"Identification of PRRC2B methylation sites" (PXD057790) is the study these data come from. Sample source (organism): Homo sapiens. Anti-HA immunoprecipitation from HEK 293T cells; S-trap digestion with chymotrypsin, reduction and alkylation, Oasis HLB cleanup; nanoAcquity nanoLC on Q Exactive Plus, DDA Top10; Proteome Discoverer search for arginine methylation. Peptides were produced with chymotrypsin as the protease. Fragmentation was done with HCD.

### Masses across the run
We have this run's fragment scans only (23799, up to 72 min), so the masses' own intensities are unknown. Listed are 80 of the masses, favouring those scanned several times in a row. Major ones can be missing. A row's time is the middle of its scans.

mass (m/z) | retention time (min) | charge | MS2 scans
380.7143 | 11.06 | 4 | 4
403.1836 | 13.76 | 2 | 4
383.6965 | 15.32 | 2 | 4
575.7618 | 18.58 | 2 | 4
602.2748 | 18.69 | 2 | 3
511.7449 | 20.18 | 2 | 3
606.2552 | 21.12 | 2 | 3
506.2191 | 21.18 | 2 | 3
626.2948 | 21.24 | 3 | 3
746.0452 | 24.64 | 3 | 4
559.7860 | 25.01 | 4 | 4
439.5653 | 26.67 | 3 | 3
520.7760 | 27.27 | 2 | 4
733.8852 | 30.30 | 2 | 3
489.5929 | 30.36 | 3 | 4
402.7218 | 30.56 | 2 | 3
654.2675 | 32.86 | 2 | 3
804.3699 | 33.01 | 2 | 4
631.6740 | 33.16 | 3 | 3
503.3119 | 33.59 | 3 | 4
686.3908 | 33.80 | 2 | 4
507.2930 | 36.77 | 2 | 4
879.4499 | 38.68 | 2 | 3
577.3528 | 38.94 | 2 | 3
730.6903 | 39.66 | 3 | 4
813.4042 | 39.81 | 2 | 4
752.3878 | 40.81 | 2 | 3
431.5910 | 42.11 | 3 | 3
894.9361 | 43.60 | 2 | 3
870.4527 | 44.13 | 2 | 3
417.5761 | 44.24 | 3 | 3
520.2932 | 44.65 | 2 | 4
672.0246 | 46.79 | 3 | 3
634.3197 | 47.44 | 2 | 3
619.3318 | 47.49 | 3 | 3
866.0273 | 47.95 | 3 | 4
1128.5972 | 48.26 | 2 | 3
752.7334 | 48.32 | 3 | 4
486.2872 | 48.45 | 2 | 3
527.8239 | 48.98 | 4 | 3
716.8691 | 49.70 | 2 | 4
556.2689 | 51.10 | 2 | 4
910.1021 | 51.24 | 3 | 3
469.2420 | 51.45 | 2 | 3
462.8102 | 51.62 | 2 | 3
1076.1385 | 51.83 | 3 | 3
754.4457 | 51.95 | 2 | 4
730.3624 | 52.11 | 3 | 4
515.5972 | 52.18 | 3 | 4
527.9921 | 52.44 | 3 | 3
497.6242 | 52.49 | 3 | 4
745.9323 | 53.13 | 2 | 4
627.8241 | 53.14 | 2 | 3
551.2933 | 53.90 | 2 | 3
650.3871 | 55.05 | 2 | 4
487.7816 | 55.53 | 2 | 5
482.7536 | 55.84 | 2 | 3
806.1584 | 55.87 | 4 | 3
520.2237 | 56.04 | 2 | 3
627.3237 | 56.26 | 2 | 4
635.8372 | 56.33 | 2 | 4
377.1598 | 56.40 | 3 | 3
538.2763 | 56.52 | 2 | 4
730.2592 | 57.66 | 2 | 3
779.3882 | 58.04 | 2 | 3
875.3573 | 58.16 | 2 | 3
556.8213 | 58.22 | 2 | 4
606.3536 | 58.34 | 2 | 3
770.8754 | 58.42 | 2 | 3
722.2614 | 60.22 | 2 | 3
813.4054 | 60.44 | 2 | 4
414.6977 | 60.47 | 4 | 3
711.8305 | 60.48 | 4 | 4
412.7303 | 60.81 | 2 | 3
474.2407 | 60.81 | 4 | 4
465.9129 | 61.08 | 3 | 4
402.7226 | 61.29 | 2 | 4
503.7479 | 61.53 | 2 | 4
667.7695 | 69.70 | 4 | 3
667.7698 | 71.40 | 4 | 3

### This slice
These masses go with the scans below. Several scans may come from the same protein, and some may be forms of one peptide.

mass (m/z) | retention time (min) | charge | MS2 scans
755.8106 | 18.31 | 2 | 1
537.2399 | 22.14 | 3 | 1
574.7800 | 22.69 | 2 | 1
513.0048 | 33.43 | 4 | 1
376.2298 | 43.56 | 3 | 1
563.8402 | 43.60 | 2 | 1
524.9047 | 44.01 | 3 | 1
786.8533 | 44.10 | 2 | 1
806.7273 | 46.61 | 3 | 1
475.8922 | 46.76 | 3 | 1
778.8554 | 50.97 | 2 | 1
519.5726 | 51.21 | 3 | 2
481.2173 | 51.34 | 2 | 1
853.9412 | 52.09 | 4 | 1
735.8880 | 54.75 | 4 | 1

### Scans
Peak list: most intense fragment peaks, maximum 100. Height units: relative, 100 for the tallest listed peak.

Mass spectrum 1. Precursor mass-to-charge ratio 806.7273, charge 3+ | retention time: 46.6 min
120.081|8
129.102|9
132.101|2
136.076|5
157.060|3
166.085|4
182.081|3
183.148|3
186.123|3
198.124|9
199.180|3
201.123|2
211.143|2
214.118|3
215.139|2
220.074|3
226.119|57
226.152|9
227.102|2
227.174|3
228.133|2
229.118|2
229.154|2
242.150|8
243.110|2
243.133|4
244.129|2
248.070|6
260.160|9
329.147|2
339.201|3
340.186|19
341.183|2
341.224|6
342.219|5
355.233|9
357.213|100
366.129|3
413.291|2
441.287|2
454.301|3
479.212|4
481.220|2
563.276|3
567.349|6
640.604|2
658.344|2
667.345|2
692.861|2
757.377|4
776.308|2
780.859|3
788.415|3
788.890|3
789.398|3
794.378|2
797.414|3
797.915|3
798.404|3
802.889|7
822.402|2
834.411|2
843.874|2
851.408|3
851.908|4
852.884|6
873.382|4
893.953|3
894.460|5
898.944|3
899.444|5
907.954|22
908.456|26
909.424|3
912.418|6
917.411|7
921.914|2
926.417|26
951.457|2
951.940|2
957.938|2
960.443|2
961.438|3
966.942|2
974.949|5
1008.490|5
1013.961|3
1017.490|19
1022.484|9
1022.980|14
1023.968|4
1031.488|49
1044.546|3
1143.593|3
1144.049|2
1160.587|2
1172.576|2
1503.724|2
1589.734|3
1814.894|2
Interpretation: C[+57.0215]SPKSSENQGTVERGSFPLPQL
Assignment confidence: 90%
Next best: none in contention
From: Protein PRRC2B (PRRC2B, Q5JSZ5)
Fragment assignments: 357.213 [y(3)], 226.119 [int(PQ)], 1031.488 [b(19)(2+)], 926.417 [b(17)(2+)], 340.186 [y(3)-NH3], 1022.980 [b(19)-NH3(2+)], 198.124 [int(PQ-CO)], 260.160 [y(2)], 1022.484 [b(19)-H2O(2+)], 120.081 [immonium F], 242.150 [y(2)-H2O], 917.411 [b(17)-H2O(2+)], 248.070 [b(2)], 852.884 [b(16)(2+)], 567.349 [y(5)], 974.949 [b(18)(2+)], 243.133 [y(2)-NH3], 183.148 [int(PL-CO)], 220.074 [a(2)], 780.859 [b(14)(2+)], 339.201 [y(3)-H2O], 843.874 [b(16)-H2O(2+)], 211.143 [int(PL)], 1144.049 [b(21)(2+)], 243.110 [int(NQ)], 132.101 [y(1)], 201.123 [int(TV)], 229.118 [int(VE)]

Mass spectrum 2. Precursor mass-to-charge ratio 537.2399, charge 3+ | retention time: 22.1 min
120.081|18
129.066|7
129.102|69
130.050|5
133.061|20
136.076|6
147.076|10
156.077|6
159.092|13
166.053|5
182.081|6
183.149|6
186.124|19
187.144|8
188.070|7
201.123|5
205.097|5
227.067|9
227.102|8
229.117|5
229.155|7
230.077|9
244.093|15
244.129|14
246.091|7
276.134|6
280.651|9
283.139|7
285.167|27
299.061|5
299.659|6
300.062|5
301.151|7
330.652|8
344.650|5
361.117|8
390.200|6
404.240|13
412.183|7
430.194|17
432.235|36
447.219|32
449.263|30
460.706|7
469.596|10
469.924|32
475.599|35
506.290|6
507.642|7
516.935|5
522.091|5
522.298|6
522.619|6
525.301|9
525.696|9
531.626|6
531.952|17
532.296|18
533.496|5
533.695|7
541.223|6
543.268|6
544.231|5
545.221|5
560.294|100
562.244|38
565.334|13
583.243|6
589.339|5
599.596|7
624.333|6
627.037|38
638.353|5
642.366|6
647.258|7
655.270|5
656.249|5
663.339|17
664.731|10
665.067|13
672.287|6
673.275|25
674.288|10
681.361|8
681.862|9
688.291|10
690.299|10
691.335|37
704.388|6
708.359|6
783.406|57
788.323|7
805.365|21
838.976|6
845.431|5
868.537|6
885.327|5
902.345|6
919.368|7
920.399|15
Interpretation: RQFQMNDQDGKEN
Assignment confidence: 99%
Next best: none in contention
From: Protein PRRC2B (PRRC2B, Q5JSZ5)
Fragment assignments: 560.294 [b(4)], 562.244 [y(5)], 691.335 [b(5)], 432.235 [b(3)], 447.219 [y(4)], 285.167 [b(2)], 673.275 [y(6)-NH3], 133.061 [y(1)], 532.296 [a(4)], 120.081 [immonium F], 430.194 [y(4)-NH3], 663.339 [a(5)], 244.093 [y(2)-H2O], 920.399 [b(7)], 404.240 [a(3)], 690.299 [y(6)], 280.651 [b(4)(2+)], 361.117 [int(MND)], 301.151 [int(DGK)], 460.706 [b(7)(2+)], 919.368 [y(8)], 902.345 [y(8)-NH3], 672.287 [y(6)-H2O], 390.200 [y(3)], 543.268 [b(4)-NH3], 544.231 [y(5)-H2O], 545.221 [y(5)-NH3]

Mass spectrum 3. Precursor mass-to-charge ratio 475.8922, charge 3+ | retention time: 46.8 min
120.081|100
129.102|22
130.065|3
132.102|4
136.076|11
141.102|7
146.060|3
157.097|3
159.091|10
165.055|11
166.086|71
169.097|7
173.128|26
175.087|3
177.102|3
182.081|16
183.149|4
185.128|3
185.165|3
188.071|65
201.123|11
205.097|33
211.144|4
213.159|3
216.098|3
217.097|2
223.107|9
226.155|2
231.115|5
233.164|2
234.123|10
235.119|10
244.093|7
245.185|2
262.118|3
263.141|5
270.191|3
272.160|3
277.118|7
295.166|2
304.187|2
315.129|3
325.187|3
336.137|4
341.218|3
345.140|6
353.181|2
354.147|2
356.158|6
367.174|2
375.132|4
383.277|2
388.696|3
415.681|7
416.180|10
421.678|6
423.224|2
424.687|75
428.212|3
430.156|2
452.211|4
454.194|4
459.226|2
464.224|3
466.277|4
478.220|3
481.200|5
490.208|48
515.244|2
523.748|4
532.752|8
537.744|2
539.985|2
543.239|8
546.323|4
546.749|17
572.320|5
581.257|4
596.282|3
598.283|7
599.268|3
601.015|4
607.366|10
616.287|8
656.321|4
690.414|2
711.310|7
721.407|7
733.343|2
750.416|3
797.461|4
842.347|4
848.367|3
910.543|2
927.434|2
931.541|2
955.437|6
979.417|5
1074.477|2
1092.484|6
Interpretation: HPPTYHDMLPAF
Assignment confidence: 99%
Next best: none in contention
From: Protein PRRC2B (PRRC2B, Q5JSZ5)
Fragment assignments: 120.081 [immonium F], 424.687 [b(7)(2+)], 166.086 [y(1)], 490.208 [b(8)(2+)], 546.749 [b(9)(2+)], 136.076 [immonium Y], 235.119 [b(2)], 415.681 [b(7)-H2O(2+)], 141.102 [int(PA-CO)], 169.097 [int(PA)], 711.310 [int(PPTYHD)], 1092.484 [b(9)], 979.417 [b(8)], 481.200 [b(8)-H2O(2+)], 183.149 [int(LP-CO)], 211.144 [int(LP)], 848.367 [b(7)], 596.282 [b(5)], 459.226 [int(PPTY)], 733.343 [b(6)], 367.174 [b(6)(2+)], 1074.477 [b(9)-H2O], 537.744 [b(9)-H2O(2+)]

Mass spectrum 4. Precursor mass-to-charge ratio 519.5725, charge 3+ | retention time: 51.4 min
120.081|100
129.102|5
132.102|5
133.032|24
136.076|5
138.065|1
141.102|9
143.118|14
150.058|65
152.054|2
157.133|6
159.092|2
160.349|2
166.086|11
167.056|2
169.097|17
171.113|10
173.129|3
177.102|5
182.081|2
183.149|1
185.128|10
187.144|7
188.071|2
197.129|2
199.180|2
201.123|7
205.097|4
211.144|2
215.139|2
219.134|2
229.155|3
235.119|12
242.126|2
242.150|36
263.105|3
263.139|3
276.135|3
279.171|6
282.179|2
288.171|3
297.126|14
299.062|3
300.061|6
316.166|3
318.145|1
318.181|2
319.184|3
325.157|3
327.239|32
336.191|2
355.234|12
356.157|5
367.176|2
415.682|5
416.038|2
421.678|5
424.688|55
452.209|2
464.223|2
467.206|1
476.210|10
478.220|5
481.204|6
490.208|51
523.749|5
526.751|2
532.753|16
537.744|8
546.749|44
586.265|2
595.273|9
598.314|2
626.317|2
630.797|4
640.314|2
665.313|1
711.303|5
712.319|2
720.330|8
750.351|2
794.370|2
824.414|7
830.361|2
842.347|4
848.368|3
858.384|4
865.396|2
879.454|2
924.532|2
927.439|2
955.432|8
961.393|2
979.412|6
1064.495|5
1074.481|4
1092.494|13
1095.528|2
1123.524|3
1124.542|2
Against scan 3, this peptide measures about 131.04 Da heavier. Shared peaks include scan 3's b(2), b(6)(2+), b(7), b(7)(2+), b(8), b(8)(2+), b(9) and b(9)(2+). Shifted by that mass: that scan's y(1) to 297.126 (y(2) here).
Interpretation: HPPTYHDMLPAFM
Assignment confidence: 99%
Next best: none in contention
From: Protein PRRC2B (PRRC2B, Q5JSZ5)
Fragment assignments: 120.081 [immonium F], 150.058 [y(1)], 424.688 [b(7)(2+)], 490.208 [b(8)(2+)], 546.749 [b(9)(2+)], 169.097 [int(PA)], 297.126 [y(2)], 1092.494 [b(9)], 235.119 [b(2)], 141.102 [int(PA-CO)], 595.273 [b(10)(2+)], 537.744 [b(9)-H2O(2+)], 481.204 [b(8)-H2O(2+)], 979.412 [b(8)], 136.076 [immonium Y], 1064.495 [a(9)], 415.682 [b(7)-H2O(2+)], 630.797 [b(11)(2+)], 1074.481 [b(9)-H2O], 848.368 [b(7)], 316.166 [int(PAF)], 830.361 [b(7)-H2O], 282.179 [int(LPA)], 211.144 [int(LP)], 586.265 [b(10)-H2O(2+)], 367.176 [b(6)(2+)], 961.393 [b(8)-H2O], 183.149 [int(LP-CO)]

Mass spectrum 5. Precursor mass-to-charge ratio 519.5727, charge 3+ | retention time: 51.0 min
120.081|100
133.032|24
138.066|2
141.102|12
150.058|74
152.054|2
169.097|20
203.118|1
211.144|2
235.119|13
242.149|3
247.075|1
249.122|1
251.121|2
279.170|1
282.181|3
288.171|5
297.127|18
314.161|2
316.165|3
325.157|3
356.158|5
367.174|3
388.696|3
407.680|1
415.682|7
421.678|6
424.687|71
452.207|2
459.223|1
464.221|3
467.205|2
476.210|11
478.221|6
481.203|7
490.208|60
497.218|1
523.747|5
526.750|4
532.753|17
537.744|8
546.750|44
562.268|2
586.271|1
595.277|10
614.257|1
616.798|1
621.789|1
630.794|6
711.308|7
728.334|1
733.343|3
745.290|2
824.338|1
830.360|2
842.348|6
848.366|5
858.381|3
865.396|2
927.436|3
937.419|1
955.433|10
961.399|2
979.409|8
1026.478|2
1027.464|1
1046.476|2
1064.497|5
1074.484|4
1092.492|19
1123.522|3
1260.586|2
Same precursor as scan 4 and at about the same time. Recurring here: that scan's b(8), b(8)(2+), b(9), b(9)(2+), b(10)(2+), b(11)(2+), y(1) and y(2).
Interpretation: HPPTYHDMLPAFM
Assignment confidence: 99%
Next best: none in contention
From: Protein PRRC2B (PRRC2B, Q5JSZ5)
Fragment assignments: 120.081 [immonium F], 150.058 [y(1)], 424.687 [b(7)(2+)], 490.208 [b(8)(2+)], 546.750 [b(9)(2+)], 169.097 [int(PA)], 1092.492 [b(9)], 297.127 [y(2)], 235.119 [b(2)], 141.102 [int(PA-CO)], 595.277 [b(10)(2+)], 979.409 [b(8)], 537.744 [b(9)-H2O(2+)], 415.682 [b(7)-H2O(2+)], 711.308 [int(PPTYHD)], 481.203 [b(8)-H2O(2+)], 630.794 [b(11)(2+)], 1064.497 [a(9)], 848.366 [b(7)], 1074.484 [b(9)-H2O], 367.174 [b(6)(2+)], 316.165 [int(PAF)], 733.343 [b(6)], 282.181 [int(LPA)], 830.360 [b(7)-H2O], 961.399 [b(8)-H2O], 211.144 [int(LP)], 1260.586 [b(11)], 314.161 [b(3)-H2O], 614.257 [int(PTYHD)], 586.271 [b(10)-H2O(2+)], 247.075 [int(DM)], 497.218 [int(HDML)], 621.789 [b(11)-H2O(2+)], 459.223 [int(PPTY)]

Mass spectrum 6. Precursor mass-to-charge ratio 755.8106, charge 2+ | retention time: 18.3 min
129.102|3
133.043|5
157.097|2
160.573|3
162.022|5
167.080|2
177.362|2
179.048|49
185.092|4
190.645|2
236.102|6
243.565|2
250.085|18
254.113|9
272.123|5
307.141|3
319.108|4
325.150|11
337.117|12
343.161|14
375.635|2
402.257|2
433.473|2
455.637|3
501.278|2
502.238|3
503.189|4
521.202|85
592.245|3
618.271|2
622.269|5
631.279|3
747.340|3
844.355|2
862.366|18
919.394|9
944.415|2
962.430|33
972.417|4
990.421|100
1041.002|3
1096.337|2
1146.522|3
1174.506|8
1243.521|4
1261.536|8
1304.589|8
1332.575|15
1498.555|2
Interpretation: GSRNSSTGDGAPSSAC[+57.0215]
Assignment confidence: 99%
Next best: none in contention
From: Protein PRRC2B (PRRC2B, Q5JSZ5)
Fragment assignments: 990.421 [b(11)], 521.202 [y(5)], 179.048 [y(1)], 962.430 [a(11)], 250.085 [y(2)], 862.366 [b(9)], 1332.575 [b(15)], 343.161 [int(APSS)], 337.117 [y(3)], 919.394 [b(10)], 254.113 [int(PSS-H2O)], 1174.506 [b(13)], 1261.536 [b(14)], 1304.589 [a(15)], 272.123 [int(PSS)], 622.269 [b(14)-H2O(2+)], 133.043 [immonium C(cam)], 503.189 [y(5)-H2O], 1243.521 [b(14)-H2O], 972.417 [b(11)-H2O], 319.108 [y(3)-H2O], 185.092 [int(PS)], 747.340 [b(8)], 592.245 [y(6)], 502.238 [b(5)], 631.279 [b(14)(2+)], 844.355 [b(9)-H2O], 167.080 [int(PS-H2O)], 157.097 [int(PS-CO)]

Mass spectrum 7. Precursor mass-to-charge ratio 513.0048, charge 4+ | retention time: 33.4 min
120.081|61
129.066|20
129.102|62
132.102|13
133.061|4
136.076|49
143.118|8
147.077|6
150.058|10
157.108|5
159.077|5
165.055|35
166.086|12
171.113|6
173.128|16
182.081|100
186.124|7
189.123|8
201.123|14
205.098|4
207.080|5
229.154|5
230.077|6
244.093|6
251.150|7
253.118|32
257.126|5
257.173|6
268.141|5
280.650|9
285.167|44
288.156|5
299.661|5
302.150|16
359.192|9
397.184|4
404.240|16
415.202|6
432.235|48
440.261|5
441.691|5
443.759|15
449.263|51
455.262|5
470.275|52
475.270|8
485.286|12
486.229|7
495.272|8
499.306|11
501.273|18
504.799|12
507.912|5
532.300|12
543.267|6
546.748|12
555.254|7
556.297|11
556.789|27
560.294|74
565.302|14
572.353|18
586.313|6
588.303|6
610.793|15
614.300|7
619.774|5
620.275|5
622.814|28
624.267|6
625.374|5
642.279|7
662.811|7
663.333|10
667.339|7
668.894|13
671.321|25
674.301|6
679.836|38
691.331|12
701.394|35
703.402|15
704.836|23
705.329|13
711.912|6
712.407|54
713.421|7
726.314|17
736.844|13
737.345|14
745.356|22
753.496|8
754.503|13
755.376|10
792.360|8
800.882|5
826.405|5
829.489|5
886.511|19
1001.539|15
Relative to scan 2, the neutral mass is about 439.29 Da heavier. The peaks in common include that scan's b(2), b(3), b(4), b(4)(2+) and b(5). Moved by the same mass: scan 2's y(1) to 572.353 (y(5) here), y(3) to 829.489 (y(7) here), y(4) to 886.511 (y(8) here), y(5) to 1001.539 (y(9) here).
Interpretation: RQFQMNDQDGKENRLGL
Assignment confidence: 99%
Next best: none in contention
From: Protein PRRC2B (PRRC2B, Q5JSZ5)
Fragment assignments: 560.294 [b(4)], 120.081 [immonium F], 432.235 [b(3)], 285.167 [b(2)], 679.836 [y(12)(2+)], 701.394 [y(6)], 622.814 [y(11)(2+)], 556.789 [y(10)-NH3(2+)], 671.321 [y(12)-NH3(2+)], 745.356 [y(13)(2+)], 886.511 [y(8)], 501.273 [y(9)(2+)], 572.353 [y(5)], 404.240 [a(3)], 1001.539 [y(9)], 443.759 [y(8)(2+)], 565.302 [y(10)(2+)], 737.345 [y(13)-NH3(2+) isotope], 736.844 [y(13)-NH3(2+)], 132.102 [y(1)], 691.331 [b(5)], 532.300 [a(4)], 556.297 [y(10)-H2O(2+)], 280.650 [b(4)(2+)], 189.123 [y(2)], 614.300 [y(11)-NH3(2+)], 257.173 [a(2)], 171.113 [y(2)-H2O], 674.301 [b(5)-NH3], 543.267 [b(4)-NH3], 268.141 [b(2)-NH3], 829.489 [y(7)]

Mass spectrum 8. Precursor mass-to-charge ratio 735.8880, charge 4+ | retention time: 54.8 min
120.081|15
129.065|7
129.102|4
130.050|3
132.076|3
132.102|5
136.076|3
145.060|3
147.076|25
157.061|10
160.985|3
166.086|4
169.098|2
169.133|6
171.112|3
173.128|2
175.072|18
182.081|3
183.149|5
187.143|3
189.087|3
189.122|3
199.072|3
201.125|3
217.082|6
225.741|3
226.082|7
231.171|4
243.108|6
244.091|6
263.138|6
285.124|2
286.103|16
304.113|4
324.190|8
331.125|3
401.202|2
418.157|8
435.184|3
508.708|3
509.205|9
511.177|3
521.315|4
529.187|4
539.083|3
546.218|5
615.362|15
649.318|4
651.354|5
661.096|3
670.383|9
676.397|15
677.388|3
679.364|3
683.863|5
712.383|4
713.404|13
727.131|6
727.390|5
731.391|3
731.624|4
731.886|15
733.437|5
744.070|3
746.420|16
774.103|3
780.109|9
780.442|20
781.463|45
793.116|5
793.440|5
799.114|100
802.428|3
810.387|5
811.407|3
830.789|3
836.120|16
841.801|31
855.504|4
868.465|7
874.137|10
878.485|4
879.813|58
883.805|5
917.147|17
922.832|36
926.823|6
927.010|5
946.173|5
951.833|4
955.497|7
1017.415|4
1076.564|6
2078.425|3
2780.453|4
Interpretation: SSENQGTVERGSFPLPQLRLEPRVPF
Assignment confidence: 99%
Next best: none in contention
From: Protein PRRC2B (PRRC2B, Q5JSZ5)
Fragment assignments: 799.114 [y(21)(3+)], 879.813 [y(23)(3+)], 781.463 [y(13)(2+)], 922.832 [y(24)(3+)], 841.801 [y(22)(3+)], 147.076 [a(2)], 780.442 [y(20)(3+) isotope], 175.072 [b(2)], 286.103 [b(3)-H2O], 746.420 [y(19)(3+)], 615.362 [y(5)], 676.397 [y(11)(2+)], 120.081 [immonium F], 713.404 [y(18)(3+)], 157.061 [b(2)-H2O], 780.109 [y(20)(3+)], 670.383 [y(17)(3+)], 418.157 [b(4)], 226.082 [int(EN-H2O)], 243.108 [int(NQ)], 263.138 [y(2)], 217.082 [int(SE)], 244.091 [int(EN)], 727.390 [y(6)-NH3], 546.218 [b(5)], 927.010 [y(16)(2+)], 529.187 [b(5)-NH3], 521.315 [y(13)(3+)], 951.833 [y(25)(3+)], 166.086 [y(1)], 304.113 [b(3)], 731.624 [p-NH3(4+)], 731.391 [p-H2O(4+)], 331.125 [int(SEN)], 199.072 [int(SE-H2O)], 201.125 [int(TV)], 189.087 [int(SE-CO)], 145.060 [int(GS)], 173.128 [int(TV-CO)]

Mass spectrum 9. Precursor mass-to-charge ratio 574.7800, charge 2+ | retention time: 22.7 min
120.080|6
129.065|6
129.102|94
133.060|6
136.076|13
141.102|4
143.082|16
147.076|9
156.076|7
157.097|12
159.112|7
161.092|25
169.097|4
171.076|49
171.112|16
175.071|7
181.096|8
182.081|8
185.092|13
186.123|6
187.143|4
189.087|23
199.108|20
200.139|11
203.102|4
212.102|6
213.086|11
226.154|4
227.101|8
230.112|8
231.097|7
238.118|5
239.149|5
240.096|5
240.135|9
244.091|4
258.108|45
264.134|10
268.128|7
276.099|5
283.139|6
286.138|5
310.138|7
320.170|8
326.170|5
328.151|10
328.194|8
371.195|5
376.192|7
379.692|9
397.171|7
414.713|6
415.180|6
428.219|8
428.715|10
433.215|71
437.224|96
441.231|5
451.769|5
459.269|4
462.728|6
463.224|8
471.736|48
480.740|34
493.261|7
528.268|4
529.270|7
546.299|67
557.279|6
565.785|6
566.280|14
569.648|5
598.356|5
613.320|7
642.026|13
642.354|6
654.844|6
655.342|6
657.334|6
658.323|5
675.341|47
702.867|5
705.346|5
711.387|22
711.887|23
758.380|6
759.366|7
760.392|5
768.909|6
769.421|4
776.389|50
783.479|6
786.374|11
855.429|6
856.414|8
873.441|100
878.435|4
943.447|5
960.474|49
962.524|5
Interpretation: STSPTELGSRN
Assignment confidence: 99%
Next best: none in contention
From: Protein PRRC2B (PRRC2B, Q5JSZ5)
Fragment assignments: 873.441 [y(8)], 437.224 [y(8)(2+)], 433.215 [y(4)], 546.299 [y(5)], 776.389 [y(7)], 171.076 [b(2)-H2O], 960.474 [y(9)], 471.736 [y(9)-H2O(2+)], 675.341 [y(6)], 258.108 [b(3)-H2O], 480.740 [y(9)(2+)], 161.092 [a(2)], 189.087 [b(2)], 199.108 [int(PT)], 171.112 [int(LG)], 185.092 [int(SP)], 157.097 [int(SP-CO)], 213.086 [int(TE-H2O)], 328.151 [int(PTE)], 428.715 [y(8)-NH3(2+)], 379.692 [y(7)-H2O(2+)], 428.219 [y(8)-H2O(2+)], 856.414 [y(8)-NH3], 181.096 [int(PT-H2O)], 268.128 [int(TSP-H2O)], 231.097 [int(TE)], 376.192 [y(3)], 529.270 [y(5)-NH3], 759.366 [y(7)-NH3], 310.138 [int(PTE-H2O)], 133.060 [y(1)], 415.180 [int(SPTE)], 657.334 [y(6)-H2O], 855.429 [y(8)-H2O], 758.380 [y(7)-H2O], 943.447 [y(9)-NH3], 441.231 [int(PTEL)], 286.138 [int(TSP)], 203.102 [int(TE-CO)]

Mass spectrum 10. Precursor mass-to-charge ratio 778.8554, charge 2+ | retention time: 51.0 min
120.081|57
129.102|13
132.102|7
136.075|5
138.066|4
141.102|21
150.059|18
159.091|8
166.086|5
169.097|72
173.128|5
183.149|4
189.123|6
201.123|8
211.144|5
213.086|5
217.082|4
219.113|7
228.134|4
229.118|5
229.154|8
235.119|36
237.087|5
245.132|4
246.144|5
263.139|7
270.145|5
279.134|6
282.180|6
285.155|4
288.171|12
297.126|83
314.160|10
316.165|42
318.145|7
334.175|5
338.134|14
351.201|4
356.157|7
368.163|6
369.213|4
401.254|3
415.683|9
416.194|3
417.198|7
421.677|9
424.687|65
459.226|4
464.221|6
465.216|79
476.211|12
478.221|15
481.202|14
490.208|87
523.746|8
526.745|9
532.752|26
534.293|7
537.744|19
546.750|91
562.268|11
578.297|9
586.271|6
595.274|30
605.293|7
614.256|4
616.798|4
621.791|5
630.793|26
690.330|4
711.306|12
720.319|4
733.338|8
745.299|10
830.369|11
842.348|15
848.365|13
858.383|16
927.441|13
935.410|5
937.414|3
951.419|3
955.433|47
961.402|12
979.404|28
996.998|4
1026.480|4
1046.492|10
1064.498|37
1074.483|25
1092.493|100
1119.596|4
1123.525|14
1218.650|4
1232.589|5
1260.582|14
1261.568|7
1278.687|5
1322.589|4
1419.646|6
Same neutral mass as scan 5, at another charge and at about the same time. The peaks in common include that scan's b(8)(2+), b(9), b(9)(2+), b(10)(2+), b(11), b(11)(2+), y(1) and y(2).
Interpretation: HPPTYHDMLPAFM
Assignment confidence: 99%
Next best: none in contention
From: Protein PRRC2B (PRRC2B, Q5JSZ5)
Fragment assignments: 1092.493 [b(9)], 546.750 [b(9)(2+)], 490.208 [b(8)(2+)], 297.126 [y(2)], 465.216 [y(4)], 169.097 [int(PA)], 424.687 [b(7)(2+)], 120.081 [immonium F], 316.165 [int(PAF)], 1064.498 [a(9)], 235.119 [b(2)], 595.274 [b(10)(2+)], 979.404 [b(8)], 630.793 [b(11)(2+)], 1074.483 [b(9)-H2O], 141.102 [int(PA-CO)], 537.744 [b(9)-H2O(2+)], 150.059 [y(1)], 481.202 [b(8)-H2O(2+)], 1260.582 [b(11)], 848.365 [b(7)], 961.402 [b(8)-H2O], 711.306 [int(PPTYHD)], 745.299 [int(PTYHDM)], 314.160 [b(3)-H2O], 578.297 [y(5)], 415.683 [b(7)-H2O(2+)], 733.338 [b(6)], 219.113 [int(AF)], 1419.646 [y(12)], 282.180 [int(LPA)], 586.271 [b(10)-H2O(2+)], 368.163 [y(3)], 211.144 [int(LP)], 621.791 [b(11)-H2O(2+)], 136.075 [immonium Y], 1232.589 [a(11)], 183.149 [int(LP-CO)], 1322.589 [y(11)], 245.132 [int(ML)], 459.226 [int(PPTY)], 614.256 [int(PTYHD)], 951.419 [a(8)]

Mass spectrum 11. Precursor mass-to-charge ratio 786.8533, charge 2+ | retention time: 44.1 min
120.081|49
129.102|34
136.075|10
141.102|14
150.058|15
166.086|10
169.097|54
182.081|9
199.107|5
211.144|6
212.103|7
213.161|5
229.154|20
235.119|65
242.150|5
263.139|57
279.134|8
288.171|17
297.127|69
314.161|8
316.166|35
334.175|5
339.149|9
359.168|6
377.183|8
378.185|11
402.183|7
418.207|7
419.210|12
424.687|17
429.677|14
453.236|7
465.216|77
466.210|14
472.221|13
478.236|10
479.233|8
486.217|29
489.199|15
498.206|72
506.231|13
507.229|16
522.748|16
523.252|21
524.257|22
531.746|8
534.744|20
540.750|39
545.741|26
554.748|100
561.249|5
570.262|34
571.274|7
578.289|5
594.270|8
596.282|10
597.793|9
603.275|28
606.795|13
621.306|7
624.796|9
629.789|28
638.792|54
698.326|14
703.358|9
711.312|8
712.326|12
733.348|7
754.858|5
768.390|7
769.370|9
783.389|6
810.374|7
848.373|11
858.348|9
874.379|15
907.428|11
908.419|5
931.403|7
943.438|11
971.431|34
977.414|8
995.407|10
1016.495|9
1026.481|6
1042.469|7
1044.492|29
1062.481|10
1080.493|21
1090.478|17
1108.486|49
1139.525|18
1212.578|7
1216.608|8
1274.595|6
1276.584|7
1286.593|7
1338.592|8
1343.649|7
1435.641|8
Compared with scan 5, the neutral mass is about 16.00 Da heavier. Recurring here: scan 5's b(2), b(6), b(7), b(7)(2+), y(1) and y(2). Shifted by that mass, divided by the ion's charge: scan 5's b(8) to 995.407, b(8)(2+) to 498.206, b(9) to 1108.486, b(9)(2+) to 554.748, b(10)(2+) to 603.275.
Interpretation: HPPTYHDM[+15.9949]LPAFM
Assignment confidence: 99%
Next best: none in contention
From: Protein PRRC2B (PRRC2B, Q5JSZ5)
Fragment assignments: 554.748 [b(9)(2+)], 465.216 [y(4)], 498.206 [b(8)(2+)], 297.127 [y(2)], 235.119 [b(2)], 169.097 [int(PA)], 638.792 [b(11)(2+)], 1108.486 [b(9)], 120.081 [immonium F], 316.166 [int(PAF)], 1044.492 [b(9)-CH4SO], 629.789 [b(11)-H2O(2+)], 603.275 [b(10)(2+)], 545.741 [b(9)-H2O(2+)], 1080.493 [a(9)], 424.687 [b(7)(2+)], 1090.478 [b(9)-H2O], 489.199 [b(8)-H2O(2+)], 150.058 [y(1)], 141.102 [int(PA-CO)], 712.326 [b(12)(2+)], 848.373 [b(7)], 995.407 [b(8)], 596.282 [b(5)], 136.075 [immonium Y], 711.312 [int(PPTYHD)], 314.161 [b(3)-H2O], 977.414 [y(8)], 1435.641 [y(12)], 594.270 [b(10)-H2O(2+)], 1338.592 [y(11)], 733.348 [b(6)], 1276.584 [b(11)], 1212.578 [b(11)-CH4SO], 931.403 [b(8)-CH4SO], 1274.595 [y(11)-CH4SO], 211.144 [int(LP)], 199.107 [int(PT)], 754.858 [p-CH4SO(2+)]

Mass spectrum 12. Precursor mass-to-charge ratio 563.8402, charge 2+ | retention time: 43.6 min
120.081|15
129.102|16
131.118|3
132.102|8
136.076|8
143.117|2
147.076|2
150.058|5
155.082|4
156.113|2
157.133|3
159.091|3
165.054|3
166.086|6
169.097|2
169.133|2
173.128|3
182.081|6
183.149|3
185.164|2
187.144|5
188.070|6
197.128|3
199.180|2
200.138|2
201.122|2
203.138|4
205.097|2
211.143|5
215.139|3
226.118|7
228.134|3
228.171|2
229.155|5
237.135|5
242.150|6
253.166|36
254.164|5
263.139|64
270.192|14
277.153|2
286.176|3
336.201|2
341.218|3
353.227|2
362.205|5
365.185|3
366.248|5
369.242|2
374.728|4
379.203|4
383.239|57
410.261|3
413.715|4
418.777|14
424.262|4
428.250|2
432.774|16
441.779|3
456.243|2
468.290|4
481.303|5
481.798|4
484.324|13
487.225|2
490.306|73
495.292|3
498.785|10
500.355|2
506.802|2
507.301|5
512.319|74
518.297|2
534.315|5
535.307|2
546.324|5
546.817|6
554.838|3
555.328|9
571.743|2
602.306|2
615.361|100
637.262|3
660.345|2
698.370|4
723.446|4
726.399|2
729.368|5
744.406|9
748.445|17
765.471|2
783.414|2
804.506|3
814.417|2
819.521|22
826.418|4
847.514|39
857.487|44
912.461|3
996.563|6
Compared with scan 8, the neutral mass is about 1813.86 Da lighter. Shared peaks include scan 8's y(1), y(2) and y(5).
Interpretation: LRLEPRVPF
Assignment confidence: 99%
Next best: none in contention
From: Protein PRRC2B (PRRC2B, Q5JSZ5)
Fragment assignments: 615.361 [y(5)], 512.319 [b(4)], 263.139 [y(2)], 383.239 [b(6)(2+)], 857.487 [y(7)], 847.514 [b(7)-NH3], 253.166 [b(2)-NH3], 748.445 [b(6)-NH3], 432.774 [b(7)(2+)], 120.081 [immonium F], 270.192 [b(2)], 484.324 [a(4)], 498.785 [y(8)-NH3(2+)], 555.328 [p-NH3(2+)], 744.406 [y(6)], 996.563 [y(8)-NH3], 166.086 [y(1)], 507.301 [y(8)(2+)], 362.205 [y(3)], 481.303 [b(8)(2+)], 366.248 [b(3)-NH3], 374.728 [b(6)-NH3(2+)], 424.262 [b(7)-NH3(2+)], 197.128 [int(VP)], 495.292 [b(4)-NH3], 554.838 [p-H2O(2+)], 169.133 [int(VP-CO)], 726.399 [y(6)-H2O], 765.471 [b(6)], 353.227 [int(PRV)]

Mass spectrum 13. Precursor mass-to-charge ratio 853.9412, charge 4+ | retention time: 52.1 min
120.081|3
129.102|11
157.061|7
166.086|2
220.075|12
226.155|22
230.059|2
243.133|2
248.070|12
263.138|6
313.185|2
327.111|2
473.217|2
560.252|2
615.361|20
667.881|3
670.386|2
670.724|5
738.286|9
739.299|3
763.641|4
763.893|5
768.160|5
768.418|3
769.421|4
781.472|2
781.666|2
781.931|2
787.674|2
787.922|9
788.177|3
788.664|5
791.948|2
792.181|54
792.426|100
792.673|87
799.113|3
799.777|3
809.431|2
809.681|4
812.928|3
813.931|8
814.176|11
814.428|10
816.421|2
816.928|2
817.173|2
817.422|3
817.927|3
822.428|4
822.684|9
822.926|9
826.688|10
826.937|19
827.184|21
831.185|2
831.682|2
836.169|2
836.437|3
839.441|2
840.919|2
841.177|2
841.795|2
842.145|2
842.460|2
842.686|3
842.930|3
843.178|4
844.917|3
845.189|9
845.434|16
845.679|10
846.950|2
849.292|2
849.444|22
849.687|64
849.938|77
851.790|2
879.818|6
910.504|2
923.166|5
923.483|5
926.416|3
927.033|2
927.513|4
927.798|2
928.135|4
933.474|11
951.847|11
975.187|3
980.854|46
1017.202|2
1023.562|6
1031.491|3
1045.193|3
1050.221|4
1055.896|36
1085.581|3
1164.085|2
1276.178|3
Relative to scan 8, the neutral mass is about 472.21 Da heavier. The peaks in common include scan 8's y(2), y(5), y(13)(2+), y(17)(3+), y(21)(3+), y(22)(3+), y(23)(3+) and y(25)(3+).
Interpretation: C[+57.0215]SPKSSENQGTVERGSFPLPQLRLEPRVPF
Assignment confidence: 90%
Next best: none in contention
From: Protein PRRC2B (PRRC2B, Q5JSZ5)
Fragment assignments: 849.938 [p-NH3(4+) isotope], 849.687 [p-NH3(4+)], 980.854 [y(26)(3+)], 1055.896 [y(28)(3+)], 849.444 [p-H2O(4+)], 615.361 [y(5)], 220.075 [a(2)], 248.070 [b(2)], 814.176 [y(29)(4+) isotope], 951.847 [y(25)(3+)], 933.474 [b(25)(3+)], 814.428 [y(29)(4+) 2nd isotope], 813.931 [y(29)(4+)], 879.818 [y(23)(3+)], 263.138 [y(2)], 1023.562 [y(27)(3+)], 670.724 [y(17)(3+) isotope], 799.113 [y(21)(3+)], 1031.491 [b(19)(2+)], 120.081 [immonium F], 926.416 [b(17)(2+)], 667.881 [y(11)-NH3(2+)], 166.086 [y(1)], 670.386 [y(17)(3+)], 473.217 [b(4)], 560.252 [b(5)], 841.795 [y(22)(3+)], 313.185 [int(SPK)], 230.059 [b(2)-H2O], 327.111 [b(3)-H2O], 927.033 [y(16)(2+)], 781.472 [y(13)(2+)]

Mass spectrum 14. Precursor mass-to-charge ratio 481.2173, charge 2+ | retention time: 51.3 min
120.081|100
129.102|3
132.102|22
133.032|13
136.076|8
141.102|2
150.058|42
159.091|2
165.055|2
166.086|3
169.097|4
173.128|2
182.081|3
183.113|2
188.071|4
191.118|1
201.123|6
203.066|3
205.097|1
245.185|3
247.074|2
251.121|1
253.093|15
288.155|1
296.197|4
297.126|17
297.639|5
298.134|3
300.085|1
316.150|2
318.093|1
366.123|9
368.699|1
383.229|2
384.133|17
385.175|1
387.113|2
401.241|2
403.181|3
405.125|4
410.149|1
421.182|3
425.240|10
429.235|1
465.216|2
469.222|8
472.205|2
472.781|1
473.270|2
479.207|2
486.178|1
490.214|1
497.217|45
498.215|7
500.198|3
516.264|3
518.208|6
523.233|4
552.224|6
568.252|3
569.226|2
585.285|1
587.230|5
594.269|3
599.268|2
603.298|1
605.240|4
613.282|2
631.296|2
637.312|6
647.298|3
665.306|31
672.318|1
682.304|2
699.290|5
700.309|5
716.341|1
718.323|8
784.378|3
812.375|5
Relative to scan 4, the neutral mass is about 595.28 Da lighter. Recurring here: that scan's y(1) and y(2). Shifted by that mass, divided by the ion's charge: scan 4's b(7) to 253.093 (b(2) here), b(8) to 384.133 (b(3) here), b(9) to 497.217 (b(4) here), b(10)(2+) to 297.639 (b(5)(2+) here).
Interpretation: HDMLPAFM
Assignment confidence: 99%
Next best: none in contention
From: Protein PRRC2B (PRRC2B, Q5JSZ5)
Fragment assignments: 120.081 [immonium F], 497.217 [b(4)], 150.058 [y(1)], 665.306 [b(6)], 297.126 [y(2)], 384.133 [b(3)], 253.093 [b(2)], 366.123 [b(3)-H2O], 469.222 [a(4)], 637.312 [a(6)], 812.375 [b(7)], 297.639 [b(5)(2+)], 169.097 [int(PA)], 784.378 [a(7)], 647.298 [b(6)-H2O], 594.269 [b(5)], 141.102 [int(PA-CO)], 465.216 [y(4)], 479.207 [b(4)-H2O], 247.074 [int(DM)]

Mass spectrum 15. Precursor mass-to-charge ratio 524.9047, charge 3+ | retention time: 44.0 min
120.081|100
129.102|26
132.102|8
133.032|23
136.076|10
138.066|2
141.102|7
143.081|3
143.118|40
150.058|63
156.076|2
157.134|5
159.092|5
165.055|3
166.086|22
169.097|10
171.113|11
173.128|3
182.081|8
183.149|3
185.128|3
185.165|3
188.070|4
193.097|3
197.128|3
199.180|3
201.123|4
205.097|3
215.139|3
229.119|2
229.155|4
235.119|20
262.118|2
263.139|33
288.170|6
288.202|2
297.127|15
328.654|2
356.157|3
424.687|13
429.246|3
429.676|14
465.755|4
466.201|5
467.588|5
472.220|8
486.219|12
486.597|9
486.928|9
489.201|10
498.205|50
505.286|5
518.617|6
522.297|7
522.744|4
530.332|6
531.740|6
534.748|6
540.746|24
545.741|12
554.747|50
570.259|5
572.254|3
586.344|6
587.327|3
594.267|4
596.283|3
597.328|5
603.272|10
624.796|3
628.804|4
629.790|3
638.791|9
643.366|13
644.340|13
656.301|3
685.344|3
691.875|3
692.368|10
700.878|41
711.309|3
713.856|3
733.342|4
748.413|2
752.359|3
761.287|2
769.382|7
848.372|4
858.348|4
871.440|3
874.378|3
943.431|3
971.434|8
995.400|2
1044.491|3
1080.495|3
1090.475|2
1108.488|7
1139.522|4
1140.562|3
The same neutral mass as scan 11, at another charge and at about the same time. Shared peaks include that scan's b(8), b(8)(2+), b(9), b(9)(2+), b(10)(2+), b(11)(2+), y(1) and y(2).
Interpretation: HPPTYHDM[+15.9949]LPAFM
Assignment confidence: 99%
Next best: none in contention
From: Protein PRRC2B (PRRC2B, Q5JSZ5)
Fragment assignments: 120.081 [immonium F], 150.058 [y(1)], 554.747 [b(9)(2+)], 498.205 [b(8)(2+)], 235.119 [b(2)], 297.127 [y(2)], 424.687 [b(7)(2+)], 545.741 [b(9)-H2O(2+)], 489.201 [b(8)-H2O(2+)], 169.097 [int(PA)], 603.272 [b(10)(2+)], 136.076 [immonium Y], 638.791 [b(11)(2+)], 141.102 [int(PA-CO)], 1108.488 [b(9)], 594.267 [b(10)-H2O(2+)], 733.342 [b(6)], 848.372 [b(7)], 711.309 [int(PPTYHD)], 1044.491 [b(9)-CH4SO], 629.790 [b(11)-H2O(2+)], 1080.495 [a(9)], 596.283 [b(5)], 761.287 [int(PTYHDM[+15.9949])], 995.400 [b(8)], 1090.475 [b(9)-H2O]

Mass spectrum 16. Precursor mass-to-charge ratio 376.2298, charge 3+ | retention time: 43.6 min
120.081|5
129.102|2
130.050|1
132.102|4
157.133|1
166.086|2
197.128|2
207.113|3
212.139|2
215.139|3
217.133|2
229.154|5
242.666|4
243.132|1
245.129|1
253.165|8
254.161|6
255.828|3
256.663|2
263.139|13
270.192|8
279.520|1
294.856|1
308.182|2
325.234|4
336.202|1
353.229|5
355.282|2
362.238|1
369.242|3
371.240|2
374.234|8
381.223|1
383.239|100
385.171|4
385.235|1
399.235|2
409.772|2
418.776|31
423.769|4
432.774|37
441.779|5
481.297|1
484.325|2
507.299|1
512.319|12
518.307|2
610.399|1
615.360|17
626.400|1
The same neutral mass as scan 12, at another charge and at about the same time. Recurring here: scan 12's b(4), b(6)(2+), b(7)(2+), b(8)(2+), y(1), y(2), y(5) and y(8)(2+).
Interpretation: LRLEPRVPF
Assignment confidence: 98%
Next best: none in contention
From: Protein PRRC2B (PRRC2B, Q5JSZ5)
Fragment assignments: 383.239 [b(6)(2+)], 432.774 [b(7)(2+)], 615.360 [y(5)], 263.139 [y(2)], 512.319 [b(4)], 270.192 [b(2)], 374.234 [b(6)-H2O(2+)], 253.165 [b(2)-NH3], 254.161 [int(PR)], 353.229 [int(PRV)], 120.081 [immonium F], 423.769 [b(7)-H2O(2+)], 215.139 [int(LE-CO)], 399.235 [int(RLE)], 484.325 [a(4)], 308.182 [y(5)(2+)], 197.128 [int(VP)], 256.663 [b(4)(2+)], 518.307 [y(4)], 355.282 [a(3)], 166.086 [y(1)], 481.297 [b(8)(2+)], 245.129 [y(2)-H2O], 507.299 [y(8)(2+)], 381.223 [int(RLE-H2O)], 243.132 [int(LE)]

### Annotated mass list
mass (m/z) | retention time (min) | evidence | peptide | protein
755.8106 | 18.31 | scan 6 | GSRNSSTGDGAPSSAC[+57.0215] | PRRC2B
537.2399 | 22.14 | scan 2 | RQFQMNDQDGKEN | PRRC2B
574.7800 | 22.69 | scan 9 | STSPTELGSRN | PRRC2B
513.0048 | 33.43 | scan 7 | RQFQMNDQDGKENRLGL | PRRC2B
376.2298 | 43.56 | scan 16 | LRLEPRVPF | PRRC2B
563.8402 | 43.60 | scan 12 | LRLEPRVPF | PRRC2B
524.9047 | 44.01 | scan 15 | HPPTYHDM[+15.9949]LPAFM | PRRC2B
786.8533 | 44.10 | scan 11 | HPPTYHDM[+15.9949]LPAFM | PRRC2B
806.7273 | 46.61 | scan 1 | C[+57.0215]SPKSSENQGTVERGSFPLPQL | PRRC2B
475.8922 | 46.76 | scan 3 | HPPTYHDMLPAF | PRRC2B
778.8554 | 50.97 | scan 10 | HPPTYHDMLPAFM | PRRC2B
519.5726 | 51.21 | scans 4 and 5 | HPPTYHDMLPAFM | PRRC2B
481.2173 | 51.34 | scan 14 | HDMLPAFM | PRRC2B
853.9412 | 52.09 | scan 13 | C[+57.0215]SPKSSENQGTVERGSFPLPQLRLEPRVPF | PRRC2B
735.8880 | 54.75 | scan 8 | SSENQGTVERGSFPLPQLRLEPRVPF | PRRC2B

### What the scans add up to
- Scans 1, 2, 3, 4, 5, 6, 7, 8, 9, 10, 11, 12, 13, 14, 15 and 16: 11 peptides of Protein PRRC2B (PRRC2B, Q5JSZ5). These scans cover residues 224-246 and 274-333 of its 2229 residues.